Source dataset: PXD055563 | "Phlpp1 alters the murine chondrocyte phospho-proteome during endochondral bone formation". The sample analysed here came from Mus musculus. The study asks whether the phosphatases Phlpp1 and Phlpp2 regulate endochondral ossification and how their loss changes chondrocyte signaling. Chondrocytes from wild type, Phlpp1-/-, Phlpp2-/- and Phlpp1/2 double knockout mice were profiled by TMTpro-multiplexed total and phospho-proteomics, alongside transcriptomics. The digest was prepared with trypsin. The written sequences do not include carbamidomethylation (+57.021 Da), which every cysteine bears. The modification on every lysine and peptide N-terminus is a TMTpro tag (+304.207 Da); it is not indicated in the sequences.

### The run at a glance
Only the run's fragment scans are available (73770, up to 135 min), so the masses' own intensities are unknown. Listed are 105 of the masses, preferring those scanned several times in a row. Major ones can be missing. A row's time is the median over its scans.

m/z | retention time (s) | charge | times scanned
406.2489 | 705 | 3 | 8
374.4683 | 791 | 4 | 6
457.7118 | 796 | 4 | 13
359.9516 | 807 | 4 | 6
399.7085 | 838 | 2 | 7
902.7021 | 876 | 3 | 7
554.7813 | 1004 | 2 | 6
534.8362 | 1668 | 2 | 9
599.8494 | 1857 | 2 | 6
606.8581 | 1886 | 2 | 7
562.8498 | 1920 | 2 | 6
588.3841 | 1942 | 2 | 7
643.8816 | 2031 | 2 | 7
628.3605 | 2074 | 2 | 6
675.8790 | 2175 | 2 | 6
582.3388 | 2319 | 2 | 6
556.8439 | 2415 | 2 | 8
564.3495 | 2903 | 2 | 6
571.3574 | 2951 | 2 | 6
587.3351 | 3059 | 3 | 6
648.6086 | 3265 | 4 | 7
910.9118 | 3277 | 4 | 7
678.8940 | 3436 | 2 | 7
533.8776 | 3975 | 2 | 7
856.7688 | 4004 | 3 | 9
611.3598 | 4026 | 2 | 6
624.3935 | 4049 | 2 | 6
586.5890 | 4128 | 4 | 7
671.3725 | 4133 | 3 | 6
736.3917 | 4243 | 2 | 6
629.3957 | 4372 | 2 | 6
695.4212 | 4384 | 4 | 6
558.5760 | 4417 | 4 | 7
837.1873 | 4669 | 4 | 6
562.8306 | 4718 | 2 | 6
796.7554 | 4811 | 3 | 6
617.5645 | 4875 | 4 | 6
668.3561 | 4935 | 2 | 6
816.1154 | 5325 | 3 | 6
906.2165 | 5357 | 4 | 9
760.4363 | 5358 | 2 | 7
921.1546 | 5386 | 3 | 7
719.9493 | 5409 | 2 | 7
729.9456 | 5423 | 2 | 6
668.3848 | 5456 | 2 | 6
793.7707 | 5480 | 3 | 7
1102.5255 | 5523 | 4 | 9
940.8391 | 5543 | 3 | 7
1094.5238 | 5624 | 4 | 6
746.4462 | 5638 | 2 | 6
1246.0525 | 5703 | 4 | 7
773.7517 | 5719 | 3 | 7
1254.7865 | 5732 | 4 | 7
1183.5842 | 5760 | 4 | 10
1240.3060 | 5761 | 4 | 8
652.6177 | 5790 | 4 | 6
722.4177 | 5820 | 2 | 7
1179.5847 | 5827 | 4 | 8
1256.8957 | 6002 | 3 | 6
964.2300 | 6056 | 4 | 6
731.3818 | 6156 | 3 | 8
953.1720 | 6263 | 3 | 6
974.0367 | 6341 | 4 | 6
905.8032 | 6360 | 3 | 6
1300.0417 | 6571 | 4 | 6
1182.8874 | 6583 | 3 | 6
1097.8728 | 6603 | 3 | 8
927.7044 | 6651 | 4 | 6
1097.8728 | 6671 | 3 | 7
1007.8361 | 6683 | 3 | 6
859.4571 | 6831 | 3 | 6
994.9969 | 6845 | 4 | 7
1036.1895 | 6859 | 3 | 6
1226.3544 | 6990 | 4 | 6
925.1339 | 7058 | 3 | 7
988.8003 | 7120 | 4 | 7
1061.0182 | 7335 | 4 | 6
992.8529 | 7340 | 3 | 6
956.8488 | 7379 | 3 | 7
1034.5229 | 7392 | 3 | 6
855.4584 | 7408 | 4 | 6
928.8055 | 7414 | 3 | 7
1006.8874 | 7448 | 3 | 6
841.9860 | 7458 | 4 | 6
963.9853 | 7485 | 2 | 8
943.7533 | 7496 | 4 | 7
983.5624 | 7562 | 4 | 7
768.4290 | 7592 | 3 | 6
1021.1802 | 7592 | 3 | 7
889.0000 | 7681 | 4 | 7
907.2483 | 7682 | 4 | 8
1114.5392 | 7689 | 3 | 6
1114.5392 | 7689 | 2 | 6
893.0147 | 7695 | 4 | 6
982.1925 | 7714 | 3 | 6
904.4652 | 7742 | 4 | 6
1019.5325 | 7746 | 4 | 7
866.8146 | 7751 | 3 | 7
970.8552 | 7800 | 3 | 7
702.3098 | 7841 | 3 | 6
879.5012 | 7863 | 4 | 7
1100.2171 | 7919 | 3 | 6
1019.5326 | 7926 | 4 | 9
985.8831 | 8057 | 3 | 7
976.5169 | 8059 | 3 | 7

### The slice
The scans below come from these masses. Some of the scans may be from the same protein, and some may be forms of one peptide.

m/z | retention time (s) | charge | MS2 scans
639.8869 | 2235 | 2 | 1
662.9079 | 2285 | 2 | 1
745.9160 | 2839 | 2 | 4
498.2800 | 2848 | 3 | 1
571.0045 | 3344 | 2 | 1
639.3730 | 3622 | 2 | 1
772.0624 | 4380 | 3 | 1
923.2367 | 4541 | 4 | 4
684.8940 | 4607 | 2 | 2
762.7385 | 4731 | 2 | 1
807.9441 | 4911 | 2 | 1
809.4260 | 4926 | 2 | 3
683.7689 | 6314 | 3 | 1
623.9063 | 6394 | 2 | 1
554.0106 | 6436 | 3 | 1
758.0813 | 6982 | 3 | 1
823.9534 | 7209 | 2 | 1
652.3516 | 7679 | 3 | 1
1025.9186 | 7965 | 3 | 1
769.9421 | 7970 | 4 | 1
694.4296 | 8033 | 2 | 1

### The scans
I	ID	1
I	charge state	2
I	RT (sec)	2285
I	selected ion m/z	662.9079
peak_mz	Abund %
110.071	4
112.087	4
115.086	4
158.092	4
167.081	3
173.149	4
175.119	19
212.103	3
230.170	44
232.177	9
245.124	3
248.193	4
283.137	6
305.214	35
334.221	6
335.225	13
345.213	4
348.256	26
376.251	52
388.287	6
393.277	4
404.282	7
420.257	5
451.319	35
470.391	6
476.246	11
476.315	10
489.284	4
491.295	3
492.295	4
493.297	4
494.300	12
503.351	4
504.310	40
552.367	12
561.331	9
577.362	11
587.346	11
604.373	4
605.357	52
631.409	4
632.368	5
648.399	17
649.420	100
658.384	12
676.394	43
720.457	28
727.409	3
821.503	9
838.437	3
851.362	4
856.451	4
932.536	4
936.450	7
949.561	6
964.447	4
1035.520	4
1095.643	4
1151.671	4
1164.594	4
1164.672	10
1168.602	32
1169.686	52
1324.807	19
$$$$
Possible peptides: {"AQTAPTK": 0.99}
Peaks accounted for:
* 649.420 = y3
* 376.251 = b1
* 605.357 = b3
* 676.394 = b4
* 504.310 = b2
* 451.319 = y1
* 305.214 = tag ion
* 720.457 = y4
* 348.256 = a1
* 1324.807 = parent
* 648.399 = a4
* 552.367 = y2
* 658.384 = b4-H2O
* 587.346 = b3-H2O
* 577.362 = a3
* 476.315 = a2
* 821.503 = y5
* 949.561 = y6
* 631.409 = y3-H2O
* 932.536 = y6-NH3

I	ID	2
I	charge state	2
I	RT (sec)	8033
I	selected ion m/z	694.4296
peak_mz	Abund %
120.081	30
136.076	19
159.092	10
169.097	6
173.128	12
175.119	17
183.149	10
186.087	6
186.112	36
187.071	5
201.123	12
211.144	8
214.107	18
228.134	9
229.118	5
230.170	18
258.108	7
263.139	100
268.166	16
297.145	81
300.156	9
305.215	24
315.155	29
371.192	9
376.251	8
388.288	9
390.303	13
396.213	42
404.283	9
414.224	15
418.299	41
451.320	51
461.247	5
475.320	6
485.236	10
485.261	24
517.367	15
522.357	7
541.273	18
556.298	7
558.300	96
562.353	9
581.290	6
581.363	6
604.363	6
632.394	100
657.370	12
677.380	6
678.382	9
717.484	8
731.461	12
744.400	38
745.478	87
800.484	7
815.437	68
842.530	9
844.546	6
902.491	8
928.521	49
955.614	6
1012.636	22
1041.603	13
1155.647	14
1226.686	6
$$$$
Possible peptides: {"LVDLPLGLPF": 0.99}
Peaks accounted for:
* 263.139 = y2
* 632.394 = b3
* 745.478 = b4
* 418.299 = b1
* 120.081 = imm F
* 305.215 = tag ion
* 1012.636 = b7
* 268.166 = PLG internal
* 517.367 = b2
* 390.303 = a1
* 842.530 = b5
* 717.484 = a4
* 955.614 = b6

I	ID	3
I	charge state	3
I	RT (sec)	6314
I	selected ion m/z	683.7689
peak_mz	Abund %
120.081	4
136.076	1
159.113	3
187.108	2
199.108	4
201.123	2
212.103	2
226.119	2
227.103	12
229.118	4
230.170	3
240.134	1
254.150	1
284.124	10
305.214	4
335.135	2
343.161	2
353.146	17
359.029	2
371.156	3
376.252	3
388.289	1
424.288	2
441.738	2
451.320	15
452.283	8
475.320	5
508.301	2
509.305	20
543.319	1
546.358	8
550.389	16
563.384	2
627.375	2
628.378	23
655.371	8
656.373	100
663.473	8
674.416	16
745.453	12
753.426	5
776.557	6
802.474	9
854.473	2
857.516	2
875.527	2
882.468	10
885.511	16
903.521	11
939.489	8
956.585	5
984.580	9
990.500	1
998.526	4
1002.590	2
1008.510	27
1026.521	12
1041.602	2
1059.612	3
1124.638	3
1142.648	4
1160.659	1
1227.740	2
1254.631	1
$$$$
Possible peptides: {"AVAQAGTVGTLLIVK": 0.99}
Peaks accounted for:
* 674.416 = b4
* 885.511 = b7-H2O
* 550.389 = y2
* 451.320 = y1
* 745.453 = b5
* 903.521 = b7
* 984.580 = b8-H2O
* 802.474 = b6
* 663.473 = y3
* 546.358 = b3
* 776.557 = y4
* 475.320 = b2
* 1142.648 = b10-H2O
* 305.214 = tag ion
* 1059.612 = b9
* 376.252 = b1
* 1002.590 = b8
* 875.527 = a7
* 1041.602 = b9-H2O
* 1160.659 = b10

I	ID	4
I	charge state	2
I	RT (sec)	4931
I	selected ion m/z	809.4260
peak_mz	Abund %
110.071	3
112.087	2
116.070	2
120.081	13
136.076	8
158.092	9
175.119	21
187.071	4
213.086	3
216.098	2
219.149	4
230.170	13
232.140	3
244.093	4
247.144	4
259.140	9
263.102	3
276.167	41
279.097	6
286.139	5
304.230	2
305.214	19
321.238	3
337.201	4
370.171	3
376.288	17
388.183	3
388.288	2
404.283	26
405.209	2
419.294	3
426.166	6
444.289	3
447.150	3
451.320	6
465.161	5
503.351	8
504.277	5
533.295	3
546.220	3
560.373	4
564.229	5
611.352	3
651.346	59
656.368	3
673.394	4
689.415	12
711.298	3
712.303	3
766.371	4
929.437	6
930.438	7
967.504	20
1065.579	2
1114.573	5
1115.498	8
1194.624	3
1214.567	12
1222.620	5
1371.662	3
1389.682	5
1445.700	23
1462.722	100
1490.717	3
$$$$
Possible peptides: {"VVGEYDFVETR": 0.99}
Peaks accounted for:
* 651.346 = y5
* 276.167 = y2
* 404.283 = b1
* 175.119 = y1
* 967.504 = b6
* 305.214 = tag ion
* 376.288 = a1
* 120.081 = imm F
* 689.415 = b4
* 1214.567 = y10
* 259.140 = y2-NH3
* 158.092 = y1-NH3
* 1115.498 = y9
* 136.076 = imm Y
* 503.351 = b2
* 930.438 = y7 M+1
* 929.437 = y7
* 279.097 = YD internal
* 426.166 = YDF internal
* 465.161 = GEYD internal
* 286.139 = VGE internal
* 1114.573 = b7
* 504.277 = y4
* 187.071 = GE internal
* 219.149 = FV-CO internal
* 766.371 = y6
* 560.373 = b3
* 247.144 = FV internal
* 263.102 = DF internal
* 388.183 = y3-NH3
* 405.209 = y3
* 112.087 = imm R-NH3

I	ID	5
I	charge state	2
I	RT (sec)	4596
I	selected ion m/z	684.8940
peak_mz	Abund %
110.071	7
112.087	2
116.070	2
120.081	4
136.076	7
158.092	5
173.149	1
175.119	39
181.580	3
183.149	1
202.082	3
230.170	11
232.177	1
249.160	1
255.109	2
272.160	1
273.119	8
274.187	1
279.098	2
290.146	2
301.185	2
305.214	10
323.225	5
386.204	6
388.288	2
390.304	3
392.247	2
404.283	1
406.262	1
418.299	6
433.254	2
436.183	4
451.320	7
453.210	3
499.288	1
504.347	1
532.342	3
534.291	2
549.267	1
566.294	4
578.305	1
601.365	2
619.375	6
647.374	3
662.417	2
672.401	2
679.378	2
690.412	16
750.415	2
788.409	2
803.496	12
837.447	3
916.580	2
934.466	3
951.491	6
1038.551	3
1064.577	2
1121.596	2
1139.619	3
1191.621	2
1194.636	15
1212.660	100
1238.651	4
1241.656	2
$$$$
Possible peptides: {"LNSAIIYDR": 0.99}
Peaks accounted for:
* 175.119 = y1
* 690.412 = b4
* 803.496 = b5
* 305.214 = tag ion
* 273.119 = y2-NH3
* 136.076 = imm Y
* 951.491 = y8
* 418.299 = b1
* 386.204 = NSAI internal
* 619.375 = b3
* 158.092 = y1-NH3
* 436.183 = y3-NH3
* 566.294 = y4
* 453.210 = y3
* 390.304 = a1
* 532.342 = b2
* 934.466 = y8-NH3
* 837.447 = y7
* 750.415 = y6
* 290.146 = y2
* 916.580 = b6
* 662.417 = a4
* 679.378 = y5
* 112.087 = imm R-NH3
* 601.365 = b3-H2O
* 672.401 = b4-H2O
* 272.160 = SAI internal
* 549.267 = y4-NH3
* 504.347 = a2

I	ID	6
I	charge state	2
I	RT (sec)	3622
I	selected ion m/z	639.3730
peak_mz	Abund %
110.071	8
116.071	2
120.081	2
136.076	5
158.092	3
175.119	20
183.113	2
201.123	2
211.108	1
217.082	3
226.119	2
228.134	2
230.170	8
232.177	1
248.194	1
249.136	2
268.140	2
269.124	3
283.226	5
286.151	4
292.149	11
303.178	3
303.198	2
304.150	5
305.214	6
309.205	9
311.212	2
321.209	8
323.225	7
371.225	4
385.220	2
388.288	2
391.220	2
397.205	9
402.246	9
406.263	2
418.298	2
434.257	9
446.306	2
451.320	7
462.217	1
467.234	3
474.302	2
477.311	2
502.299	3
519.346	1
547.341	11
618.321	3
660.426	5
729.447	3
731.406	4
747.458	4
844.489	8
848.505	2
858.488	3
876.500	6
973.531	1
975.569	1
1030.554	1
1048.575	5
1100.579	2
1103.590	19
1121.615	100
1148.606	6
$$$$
Possible peptides: {"EIISEVQR": 0.99}
Peaks accounted for:
* 175.119 = y1
* 547.341 = b2
* 434.257 = b1
* 402.246 = y3
* 844.489 = y7
* 305.214 = tag ion
* 876.500 = b5
* 660.426 = b3
* 286.151 = y2-NH3
* 747.458 = b4
* 731.406 = y6
* 618.321 = y5
* 729.447 = b4-H2O
* 158.092 = y1-NH3
* 303.178 = y2
* 858.488 = b5-H2O
* 406.263 = a1
* 848.505 = a5
* 385.220 = y3-NH3
* 519.346 = a2
* 975.569 = b6

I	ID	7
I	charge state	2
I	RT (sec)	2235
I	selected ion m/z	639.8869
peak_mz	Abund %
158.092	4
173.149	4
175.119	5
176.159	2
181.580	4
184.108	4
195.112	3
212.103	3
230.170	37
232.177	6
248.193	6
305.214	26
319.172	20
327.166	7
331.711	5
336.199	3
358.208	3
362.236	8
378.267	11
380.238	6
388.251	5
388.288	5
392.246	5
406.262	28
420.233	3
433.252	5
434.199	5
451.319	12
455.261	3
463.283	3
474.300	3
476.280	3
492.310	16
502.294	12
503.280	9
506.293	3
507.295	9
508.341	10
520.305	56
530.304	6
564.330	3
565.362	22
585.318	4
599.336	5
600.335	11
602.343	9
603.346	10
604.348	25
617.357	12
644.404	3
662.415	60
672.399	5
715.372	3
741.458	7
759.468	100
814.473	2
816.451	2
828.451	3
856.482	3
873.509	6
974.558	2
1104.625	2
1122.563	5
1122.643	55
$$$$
Possible peptides: {"TNPPGGK": 0.99}
Peaks accounted for:
* 759.468 = y5
* 662.415 = y4
* 520.305 = b2
* 406.262 = b1
* 305.214 = tag ion
* 565.362 = y3
* 492.310 = a2
* 502.294 = b2-H2O
* 451.319 = y1
* 617.357 = b3
* 600.335 = b3-NH3
* 378.267 = a1
* 508.341 = y2
* 503.280 = b2-NH3
* 873.509 = y6
* 380.238 = y5 2+
* 331.711 = y4 2+
* 184.108 = NP-CO internal
* 644.404 = y4-H2O
* 195.112 = PP internal
* 828.451 = b6
* 212.103 = NP internal
* 856.482 = y6-NH3

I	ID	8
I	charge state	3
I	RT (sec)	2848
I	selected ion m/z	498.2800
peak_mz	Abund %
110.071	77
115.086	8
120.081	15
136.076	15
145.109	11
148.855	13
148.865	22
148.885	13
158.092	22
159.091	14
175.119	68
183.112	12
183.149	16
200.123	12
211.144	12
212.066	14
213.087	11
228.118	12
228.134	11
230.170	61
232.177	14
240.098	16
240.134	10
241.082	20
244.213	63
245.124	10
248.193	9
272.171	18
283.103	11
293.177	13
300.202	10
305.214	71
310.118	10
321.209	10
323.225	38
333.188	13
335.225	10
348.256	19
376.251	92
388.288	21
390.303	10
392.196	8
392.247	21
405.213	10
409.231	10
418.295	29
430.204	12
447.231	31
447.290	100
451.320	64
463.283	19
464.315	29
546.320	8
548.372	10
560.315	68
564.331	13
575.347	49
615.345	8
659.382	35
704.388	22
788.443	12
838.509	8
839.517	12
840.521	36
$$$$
Possible peptides: {"AAQEQVLNASR selected as M+2": 0.99}
Peaks accounted for:
* 447.290 = b2
* 376.251 = b1
* 305.214 = tag ion
* 175.119 = y1
* 560.315 = y5
* 575.347 = b3
* 659.382 = y6
* 447.231 = y4
* 158.092 = y1-NH3
* 704.388 = b4
* 348.256 = a1
* 333.188 = y3
* 430.204 = y4-NH3
* 245.124 = y2-NH3

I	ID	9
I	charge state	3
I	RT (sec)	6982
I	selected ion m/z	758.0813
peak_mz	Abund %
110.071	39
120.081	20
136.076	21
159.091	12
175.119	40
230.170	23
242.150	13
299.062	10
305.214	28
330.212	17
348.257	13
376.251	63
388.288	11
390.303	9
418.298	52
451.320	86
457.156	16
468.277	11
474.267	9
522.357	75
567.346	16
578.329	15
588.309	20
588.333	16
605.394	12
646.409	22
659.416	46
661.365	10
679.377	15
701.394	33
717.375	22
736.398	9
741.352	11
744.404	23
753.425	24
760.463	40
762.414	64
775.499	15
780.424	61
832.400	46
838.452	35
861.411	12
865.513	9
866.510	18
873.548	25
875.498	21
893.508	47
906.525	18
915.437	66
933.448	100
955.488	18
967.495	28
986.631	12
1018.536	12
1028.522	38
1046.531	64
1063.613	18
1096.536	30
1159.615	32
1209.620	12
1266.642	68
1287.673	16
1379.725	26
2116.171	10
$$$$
Possible peptides: {"ICTTLIGLEEHLNALDR": 0.99}
Peaks accounted for:
* 1266.642 = y11
* 762.414 = b4-H2O
* 780.424 = b4
* 418.298 = b1
* 893.508 = b5
* 175.119 = y1
* 110.071 = imm H
* 838.452 = y7
* 701.394 = y6
* 1096.536 = y9
* 305.214 = tag ion
* 967.495 = y8
* 1379.725 = y12
* 875.498 = b5-H2O
* 588.309 = y5
* 1063.613 = b7
* 679.377 = b3
* 578.329 = b2
* 1209.620 = y10
* 661.365 = b3-H2O
* 474.267 = y4
* 390.303 = a1
* 865.513 = a5
Likely also present: APDEDTLIQLLTHAK (3+, m/z 758.44): y1 451.320, y2 522.357, b3 588.333, y3 659.416, b4 717.375, y4 760.463, b5 832.400, y5 873.548, b6 933.448, y6 986.631, b7 1046.531, b8 1159.615, b9 1287.673

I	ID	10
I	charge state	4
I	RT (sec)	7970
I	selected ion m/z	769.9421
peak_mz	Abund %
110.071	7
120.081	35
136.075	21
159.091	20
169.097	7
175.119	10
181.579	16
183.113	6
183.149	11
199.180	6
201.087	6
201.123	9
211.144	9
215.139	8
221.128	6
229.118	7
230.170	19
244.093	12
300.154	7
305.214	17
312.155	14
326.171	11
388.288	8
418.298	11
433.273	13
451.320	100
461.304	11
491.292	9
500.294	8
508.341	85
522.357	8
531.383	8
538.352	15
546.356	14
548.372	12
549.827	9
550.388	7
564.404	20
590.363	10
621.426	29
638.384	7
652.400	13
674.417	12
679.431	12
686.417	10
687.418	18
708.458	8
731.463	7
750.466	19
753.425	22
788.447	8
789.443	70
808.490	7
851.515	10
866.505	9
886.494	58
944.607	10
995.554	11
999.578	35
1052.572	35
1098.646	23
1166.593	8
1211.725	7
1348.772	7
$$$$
Possible peptides: {"QLQDPLVIMTGNIPTWLTELGK selected as M+1": 0.99}
Peaks accounted for:
* 451.320 = y1
* 508.341 = y2
* 789.443 = b4
* 886.494 = b5
* 999.578 = b6
* 621.426 = y3
* 1098.646 = b7
* 159.091 = imm W
* 750.466 = y4
* 305.214 = tag ion
* 546.356 = b2
* 433.273 = b1
* 674.417 = b3
* 244.093 = QD internal
* 183.149 = PL-CO internal
* 326.171 = DPL internal
* 851.515 = y5
* 211.144 = PL internal
* 215.139 = LT internal
* 1348.772 = y9
* 300.154 = ELG internal
* 1211.725 = b8

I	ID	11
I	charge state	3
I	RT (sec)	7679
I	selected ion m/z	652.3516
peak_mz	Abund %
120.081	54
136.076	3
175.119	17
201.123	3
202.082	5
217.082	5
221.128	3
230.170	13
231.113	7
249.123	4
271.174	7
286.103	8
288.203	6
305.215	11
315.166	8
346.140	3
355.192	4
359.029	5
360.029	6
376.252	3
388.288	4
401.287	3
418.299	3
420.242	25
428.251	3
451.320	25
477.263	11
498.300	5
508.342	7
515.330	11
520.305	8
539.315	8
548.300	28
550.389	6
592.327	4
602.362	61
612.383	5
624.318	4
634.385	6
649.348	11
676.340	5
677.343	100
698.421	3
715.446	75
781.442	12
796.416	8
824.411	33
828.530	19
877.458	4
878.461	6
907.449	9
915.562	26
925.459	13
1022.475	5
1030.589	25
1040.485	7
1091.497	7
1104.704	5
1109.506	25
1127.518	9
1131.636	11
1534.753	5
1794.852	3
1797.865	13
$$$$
Possible peptides: {"N[Deamidated]GAEFTDSLISNLLR": 0.99}
Peaks accounted for:
* 677.343 = b4
* 715.446 = y6
* 602.362 = y5
* 120.081 = imm F
* 824.411 = b5
* 548.300 = b3
* 915.562 = y8
* 1109.506 = b8-H2O
* 1030.589 = y9
* 420.242 = b1
* 828.530 = y7
* 175.119 = y1
* 925.459 = b6
* 305.215 = tag ion
* 1131.636 = y10
* 515.330 = y4
* 649.348 = a4
* 477.263 = b2
* 907.449 = b6-H2O
* 1127.518 = b8
* 315.166 = ISN internal
* 520.305 = a3
* 796.416 = a5
* 1040.485 = b7
* 231.113 = FT-H2O internal
* 271.174 = y2-NH3
* 288.203 = y2
* 202.082 = SN internal
* 498.300 = y4-NH3
* 1022.475 = b7-H2O
* 217.082 = TD internal
* 249.123 = FT internal
* 428.251 = LISN internal
* 698.421 = y6-NH3
* 401.287 = y3
* 201.123 = SL internal
* 221.128 = FT-CO internal

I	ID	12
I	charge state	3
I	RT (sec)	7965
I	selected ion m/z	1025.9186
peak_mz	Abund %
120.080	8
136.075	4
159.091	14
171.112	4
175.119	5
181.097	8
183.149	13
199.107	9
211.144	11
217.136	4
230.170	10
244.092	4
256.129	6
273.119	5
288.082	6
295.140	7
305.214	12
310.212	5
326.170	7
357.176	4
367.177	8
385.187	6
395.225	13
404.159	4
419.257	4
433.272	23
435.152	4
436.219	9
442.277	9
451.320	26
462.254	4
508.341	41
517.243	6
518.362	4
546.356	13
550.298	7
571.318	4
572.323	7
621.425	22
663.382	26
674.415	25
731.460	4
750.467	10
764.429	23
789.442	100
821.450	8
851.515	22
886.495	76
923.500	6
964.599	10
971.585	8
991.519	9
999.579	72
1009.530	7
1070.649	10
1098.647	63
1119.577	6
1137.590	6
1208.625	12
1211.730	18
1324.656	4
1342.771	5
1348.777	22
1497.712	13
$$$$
Possible peptides: {"QLQDPLVIMTGNIPTWLTELGK": 0.99}
Peaks accounted for:
* 789.442 = b4
* 886.495 = b5
* 999.579 = b6
* 1098.647 = b7
* 508.341 = y2
* 451.320 = y1
* 674.415 = b3
* 433.272 = b1
* 621.425 = y3
* 851.515 = y5
* 1348.777 = y9
* 1211.730 = b8
* 159.091 = imm W
* 546.356 = b2
* 183.149 = PL-CO internal
* 305.214 = tag ion
* 211.144 = PL internal
* 964.599 = y6
* 1070.649 = a7
* 750.467 = y4
* 199.107 = PT internal
* 181.097 = PT-H2O internal
* 971.585 = a6
* 367.177 = PTW-H2O internal
* 326.170 = DPL internal
* 385.187 = PTW internal
* 1342.771 = b9
* 310.212 = PLV internal
* 273.119 = TGN internal
* 171.112 = LG internal
* 244.092 = QD internal
* 518.362 = a2
* 357.176 = LQD internal
* 404.159 = MTGN internal

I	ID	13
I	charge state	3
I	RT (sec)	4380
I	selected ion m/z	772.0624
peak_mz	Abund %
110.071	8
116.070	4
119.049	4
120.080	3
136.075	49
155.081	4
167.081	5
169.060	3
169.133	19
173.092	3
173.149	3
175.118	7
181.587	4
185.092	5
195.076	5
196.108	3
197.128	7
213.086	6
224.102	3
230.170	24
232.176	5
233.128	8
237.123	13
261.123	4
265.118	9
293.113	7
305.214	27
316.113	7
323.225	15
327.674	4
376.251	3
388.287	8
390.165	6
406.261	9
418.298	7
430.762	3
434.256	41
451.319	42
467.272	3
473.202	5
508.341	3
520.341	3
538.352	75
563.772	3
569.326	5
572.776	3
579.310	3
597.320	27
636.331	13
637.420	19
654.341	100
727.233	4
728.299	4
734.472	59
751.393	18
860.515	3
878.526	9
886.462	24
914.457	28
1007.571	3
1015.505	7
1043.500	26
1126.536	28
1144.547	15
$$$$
Possible peptides: {"EYGPYETYEGSPVSK": 0.99}
Peaks accounted for:
* 654.341 = b3
* 538.352 = y2
* 734.472 = y4
* 136.075 = imm Y
* 451.319 = y1
* 434.256 = b1
* 1126.536 = b7-H2O
* 914.457 = b5
* 305.214 = tag ion
* 597.320 = b2
* 1043.500 = b6
* 886.462 = a5
* 637.420 = y3
* 169.133 = PV-CO internal
* 751.393 = b4
* 1144.547 = b7
* 237.123 = TY-CO internal
* 636.331 = b3-H2O
* 265.118 = TY internal
* 878.526 = y6
* 406.261 = a1
* 233.128 = PY-CO internal
* 293.113 = YE internal
* 197.128 = PV internal
* 1015.505 = a6
* 390.165 = PYE internal
* 185.092 = SP internal
* 167.081 = SP-H2O internal
* 569.326 = a2
* 155.081 = GP internal
* 261.123 = PY internal
* 520.341 = y2-H2O
* 579.310 = b2-H2O
* 860.515 = y6-H2O
* 430.762 = y6-H2O 2+
* 1007.571 = y7

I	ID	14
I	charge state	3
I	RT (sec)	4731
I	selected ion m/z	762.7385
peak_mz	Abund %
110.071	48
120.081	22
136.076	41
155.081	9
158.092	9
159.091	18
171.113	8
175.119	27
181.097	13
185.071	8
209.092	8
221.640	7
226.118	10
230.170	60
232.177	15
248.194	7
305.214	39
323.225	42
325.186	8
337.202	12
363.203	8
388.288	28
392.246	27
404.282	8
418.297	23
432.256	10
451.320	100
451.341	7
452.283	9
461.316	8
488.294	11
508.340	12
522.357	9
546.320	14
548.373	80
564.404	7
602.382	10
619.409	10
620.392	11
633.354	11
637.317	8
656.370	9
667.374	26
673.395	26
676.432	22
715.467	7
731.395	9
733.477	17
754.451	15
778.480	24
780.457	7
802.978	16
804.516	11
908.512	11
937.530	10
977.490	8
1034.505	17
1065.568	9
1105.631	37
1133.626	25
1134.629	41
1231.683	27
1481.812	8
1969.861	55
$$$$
Possible peptides: {"SPGSESQGWGYGLQPK": 0.99}
Peaks accounted for:
* 451.320 = y1
* 548.373 = y2
* 136.076 = imm Y
* 305.214 = tag ion
* 392.246 = b1
* 676.432 = y3
* 159.091 = imm W
* 1034.505 = b8
* 546.320 = b3
* 633.354 = b4
* 977.490 = b7

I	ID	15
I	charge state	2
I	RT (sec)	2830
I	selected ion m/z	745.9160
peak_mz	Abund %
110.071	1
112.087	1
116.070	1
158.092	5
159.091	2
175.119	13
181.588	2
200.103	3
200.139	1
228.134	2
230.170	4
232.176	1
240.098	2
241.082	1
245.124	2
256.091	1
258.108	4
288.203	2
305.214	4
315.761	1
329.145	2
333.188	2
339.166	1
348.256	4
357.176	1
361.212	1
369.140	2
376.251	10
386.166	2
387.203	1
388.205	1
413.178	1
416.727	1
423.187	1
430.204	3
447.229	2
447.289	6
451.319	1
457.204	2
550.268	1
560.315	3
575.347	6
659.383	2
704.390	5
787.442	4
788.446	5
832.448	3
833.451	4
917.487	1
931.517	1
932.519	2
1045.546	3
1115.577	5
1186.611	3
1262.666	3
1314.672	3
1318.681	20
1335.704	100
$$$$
Possible peptides: {"AAQEQVLNASR": 0.99}
Peaks accounted for:
* 175.119 = y1
* 376.251 = b1
* 575.347 = b3
* 447.289 = b2
* 1115.577 = y10
* 704.390 = b4
* 158.092 = y1-NH3
* 788.446 = y7 M+1
* 787.442 = y7
* 348.256 = a1
* 305.214 = tag ion
* 832.448 = b5
* 430.204 = y4-NH3
* 560.315 = y5
* 245.124 = y2-NH3
* 659.383 = y6
* 457.204 = AQEQ internal
* 447.229 = y4
* 329.145 = AQE internal
* 386.166 = QEQ internal
* 333.188 = y3
* 112.087 = imm R-NH3
* 339.166 = EQV-H2O internal
* 357.176 = EQV internal
* 931.517 = b6

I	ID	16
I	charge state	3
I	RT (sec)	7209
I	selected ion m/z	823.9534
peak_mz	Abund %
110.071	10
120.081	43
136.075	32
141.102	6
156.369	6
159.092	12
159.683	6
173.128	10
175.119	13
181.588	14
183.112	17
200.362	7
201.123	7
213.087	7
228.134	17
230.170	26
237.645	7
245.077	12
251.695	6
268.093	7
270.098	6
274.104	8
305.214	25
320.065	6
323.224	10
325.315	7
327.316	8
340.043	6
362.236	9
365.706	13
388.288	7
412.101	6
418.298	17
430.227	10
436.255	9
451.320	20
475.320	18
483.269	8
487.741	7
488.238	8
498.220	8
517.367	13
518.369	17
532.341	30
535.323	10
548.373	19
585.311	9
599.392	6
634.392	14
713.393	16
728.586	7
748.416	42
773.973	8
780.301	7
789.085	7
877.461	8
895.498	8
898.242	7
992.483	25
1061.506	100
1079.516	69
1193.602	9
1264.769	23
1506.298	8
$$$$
Possible peptides: no confident match

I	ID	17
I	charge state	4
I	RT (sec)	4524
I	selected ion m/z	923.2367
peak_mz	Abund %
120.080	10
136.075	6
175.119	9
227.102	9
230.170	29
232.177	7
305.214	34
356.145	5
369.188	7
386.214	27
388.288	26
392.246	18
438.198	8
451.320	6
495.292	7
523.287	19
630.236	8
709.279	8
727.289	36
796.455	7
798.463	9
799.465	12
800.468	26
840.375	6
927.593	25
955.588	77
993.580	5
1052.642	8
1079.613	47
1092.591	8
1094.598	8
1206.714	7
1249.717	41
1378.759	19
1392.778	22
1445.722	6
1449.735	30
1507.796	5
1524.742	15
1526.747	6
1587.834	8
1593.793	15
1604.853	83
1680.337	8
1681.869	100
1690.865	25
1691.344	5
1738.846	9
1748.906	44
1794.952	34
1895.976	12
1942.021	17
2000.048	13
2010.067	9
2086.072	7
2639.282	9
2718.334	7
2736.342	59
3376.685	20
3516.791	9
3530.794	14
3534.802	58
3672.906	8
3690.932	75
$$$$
Possible peptides: {"SMKPPGGESSDLFGSPEEGISSSKPNR": 0.99}
Peaks accounted for:
* 1681.869 = b11
* 1604.853 = y12
* 955.588 = b3
* 1079.613 = y7
* 1748.906 = y14
* 1249.717 = y9
* 1794.952 = b12
* 305.214 = tag ion
* 386.214 = y3
* 927.593 = a3
* 1392.778 = b8
* 523.287 = b2
* 1378.759 = y10
* 392.246 = b1
* 1942.021 = b13
* 1895.976 = y15
* 120.080 = imm F
* 175.119 = y1
* 227.102 = PE internal
* 1052.642 = b4
* 438.198 = PPGGE internal
* 1587.834 = y12-NH3
* 2086.072 = b15
* 2718.334 = y24-NH3
* 495.292 = a2
* 1206.714 = b6
* 369.188 = y3-NH3
* 1507.796 = y11
* 356.145 = PEE internal

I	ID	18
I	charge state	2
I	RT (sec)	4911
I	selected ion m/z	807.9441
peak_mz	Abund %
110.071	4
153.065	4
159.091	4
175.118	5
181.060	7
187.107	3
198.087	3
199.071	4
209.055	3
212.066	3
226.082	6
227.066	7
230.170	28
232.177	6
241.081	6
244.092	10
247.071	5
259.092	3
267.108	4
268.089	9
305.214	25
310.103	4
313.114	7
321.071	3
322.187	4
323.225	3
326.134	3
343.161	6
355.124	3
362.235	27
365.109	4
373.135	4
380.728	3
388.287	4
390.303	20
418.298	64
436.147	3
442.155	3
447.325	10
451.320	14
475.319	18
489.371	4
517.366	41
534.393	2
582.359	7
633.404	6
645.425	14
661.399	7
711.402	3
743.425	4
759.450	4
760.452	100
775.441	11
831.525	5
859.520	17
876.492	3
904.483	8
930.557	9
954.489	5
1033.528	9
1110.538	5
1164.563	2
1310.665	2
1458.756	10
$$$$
Possible peptides: {"GLWNEEMK": 0.99}
Peaks accounted for:
* 362.235 = b1
* 305.214 = tag ion
* 475.319 = b2
* 451.320 = y1
* 775.441 = b4
* 447.325 = a2
* 1033.528 = b6
* 904.483 = b5
* 661.399 = b3
* 582.359 = y2
* 633.404 = a3
* 954.489 = y5
* 159.091 = imm W
* 373.135 = NEE internal
* 355.124 = NEE-H2O internal
* 711.402 = y3
* 876.492 = a5
* 1164.563 = b7

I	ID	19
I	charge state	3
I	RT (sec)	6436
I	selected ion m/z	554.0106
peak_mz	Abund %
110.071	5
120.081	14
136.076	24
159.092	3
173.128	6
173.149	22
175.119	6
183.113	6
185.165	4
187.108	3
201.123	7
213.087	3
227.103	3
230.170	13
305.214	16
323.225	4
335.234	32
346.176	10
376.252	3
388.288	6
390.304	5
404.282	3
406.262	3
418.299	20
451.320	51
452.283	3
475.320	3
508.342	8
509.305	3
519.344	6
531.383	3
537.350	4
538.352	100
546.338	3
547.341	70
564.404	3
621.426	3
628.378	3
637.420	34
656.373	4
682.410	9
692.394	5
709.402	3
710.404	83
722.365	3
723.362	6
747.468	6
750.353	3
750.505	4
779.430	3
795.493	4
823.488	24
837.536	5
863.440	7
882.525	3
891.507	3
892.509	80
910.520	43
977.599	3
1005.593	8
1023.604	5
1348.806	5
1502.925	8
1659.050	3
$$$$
Possible peptides: {"LEYLSLVSK": 0.99}
Peaks accounted for:
* 538.352 = y2
* 710.404 = b3
* 892.509 = b5-H2O
* 547.341 = b2
* 451.320 = y1
* 910.520 = b5
* 637.420 = y3
* 823.488 = b4
* 136.076 = imm Y
* 418.299 = b1
* 305.214 = tag ion
* 682.410 = a3
* 1005.593 = b6-H2O
* 201.123 = LS internal
* 183.113 = LS-H2O internal
* 173.128 = LS-CO internal
* 519.344 = a2
* 837.536 = y5
* 390.304 = a1
* 1023.604 = b6
* 692.394 = b3-H2O
* 750.505 = y4
* 795.493 = a4
* 882.525 = a5
* 187.108 = VS internal

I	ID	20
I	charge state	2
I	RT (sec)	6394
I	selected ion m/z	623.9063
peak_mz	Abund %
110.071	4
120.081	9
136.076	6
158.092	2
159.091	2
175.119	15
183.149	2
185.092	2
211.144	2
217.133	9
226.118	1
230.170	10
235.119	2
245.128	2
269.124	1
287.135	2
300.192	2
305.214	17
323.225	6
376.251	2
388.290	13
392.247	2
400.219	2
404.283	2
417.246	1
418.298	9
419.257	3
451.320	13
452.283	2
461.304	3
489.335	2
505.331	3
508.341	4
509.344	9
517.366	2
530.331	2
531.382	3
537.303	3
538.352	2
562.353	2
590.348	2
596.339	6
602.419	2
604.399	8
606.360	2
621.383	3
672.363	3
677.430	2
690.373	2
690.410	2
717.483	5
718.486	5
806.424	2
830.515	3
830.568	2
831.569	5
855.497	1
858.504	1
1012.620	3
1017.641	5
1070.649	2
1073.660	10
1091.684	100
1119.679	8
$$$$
Possible peptides: {"LSVLLLER": 0.90}
Peaks accounted for:
* 305.214 = tag ion
* 175.119 = y1
* 418.298 = b1
* 604.399 = b3
* 717.483 = b4
* 505.331 = b2
* 158.092 = y1-NH3
* 400.219 = y3-NH3
* 830.568 = b5
* 287.135 = y2-NH3
* 530.331 = y4
* 417.246 = y3

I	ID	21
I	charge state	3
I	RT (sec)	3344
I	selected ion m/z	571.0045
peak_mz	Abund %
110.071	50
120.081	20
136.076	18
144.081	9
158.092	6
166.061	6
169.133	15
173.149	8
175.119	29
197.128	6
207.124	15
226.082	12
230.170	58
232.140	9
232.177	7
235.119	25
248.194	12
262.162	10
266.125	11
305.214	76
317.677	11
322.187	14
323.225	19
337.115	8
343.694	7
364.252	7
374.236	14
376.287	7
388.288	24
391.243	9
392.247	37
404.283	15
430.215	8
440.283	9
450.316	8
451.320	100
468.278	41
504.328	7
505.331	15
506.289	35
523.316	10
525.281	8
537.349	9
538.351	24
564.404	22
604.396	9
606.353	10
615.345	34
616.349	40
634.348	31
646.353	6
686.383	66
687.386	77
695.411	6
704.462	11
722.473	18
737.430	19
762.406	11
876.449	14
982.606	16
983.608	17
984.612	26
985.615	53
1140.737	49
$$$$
Possible peptides: {"SNQQNLGTIK": 0.99}
Peaks accounted for:
* 451.320 = y1
* 305.214 = tag ion
* 392.247 = b1
* 506.289 = b2
* 634.348 = b3
* 564.404 = y2
* 722.473 = y4
* 876.449 = b5
* 762.406 = b4
* 704.462 = y4-H2O
* 606.353 = a3
* 364.252 = a1

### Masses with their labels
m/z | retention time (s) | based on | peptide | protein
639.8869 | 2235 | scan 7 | TNPPGGK | Jpt2
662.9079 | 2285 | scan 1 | AQTAPTK | Trip12
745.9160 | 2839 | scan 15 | AAQEQVLNASR | Dnajc2
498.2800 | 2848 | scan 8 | AAQEQVLNASR selected as M+2 | Dnajc2
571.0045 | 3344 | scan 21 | SNQQNLGTIK | Rrm1
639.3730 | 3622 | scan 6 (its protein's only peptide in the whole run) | EIISEVQR | Asap2 (rests on one peptide)
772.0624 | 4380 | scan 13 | EYGPYETYEGSPVSK | Rrm1
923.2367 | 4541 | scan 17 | SMKPPGGESSDLFGSPEEGISSSKPNR | Jpt2
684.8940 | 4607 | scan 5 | LNSAIIYDR | Rrm1
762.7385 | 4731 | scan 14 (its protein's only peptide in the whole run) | SPGSESQGWGYGLQPK | D17H6S56E-5 (rests on one peptide)
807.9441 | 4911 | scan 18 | GLWNEEMK | Rrm1
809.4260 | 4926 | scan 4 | VVGEYDFVETR | Npepps
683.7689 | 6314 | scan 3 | AVAQAGTVGTLLIVK | Tkfc
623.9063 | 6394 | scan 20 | LSVLLLER | Tkfc
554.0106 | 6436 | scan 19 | LEYLSLVSK | Dhx8
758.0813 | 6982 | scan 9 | ICTTLIGLEEHLNALDR | Tkfc
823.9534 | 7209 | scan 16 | unknown | -
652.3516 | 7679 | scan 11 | N[Deamidated]GAEFTDSLISNLLR | Dhx8
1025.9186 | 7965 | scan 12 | QLQDPLVIMTGNIPTWLTELGK | Trip12
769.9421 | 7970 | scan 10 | QLQDPLVIMTGNIPTWLTELGK selected as M+1 | Trip12
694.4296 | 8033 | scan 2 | LVDLPLGLPF | Trip12

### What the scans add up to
- Scans 1, 2, 10 and 12: 3 peptides of E3 ubiquitin-protein ligase TRIP12 (Trip12, G5E870). These scans cover residues 1452-1458, 1548-1569 and 1746-1755 of its 2025 residues.
- Scans 3, 9 and 20: 3 peptides of Triokinase/FMN cyclase (Tkfc, Q8VC30). These scans cover residues 95-109, 381-397 and 435-442 of its 578 residues.
- Scans 5, 13, 18 and 21: 4 peptides of Ribonucleoside-diphosphate reductase large subunit (Rrm1, P07742). These scans cover residues 131-139, 415-424, 549-563 and 649-656 of its 792 residues.
- Scans 7 and 17: 2 peptides of Jupiter microtubule associated homolog 2 (Jpt2, Q6PGH2). These scans cover residues 16-42 and 61-67 of its 190 residues.
- Scans 11 and 19: 2 peptides of ATP-dependent RNA helicase DHX8 (Dhx8, A2A4P0). These scans cover residues 25-33 and 73-87 of its 1244 residues.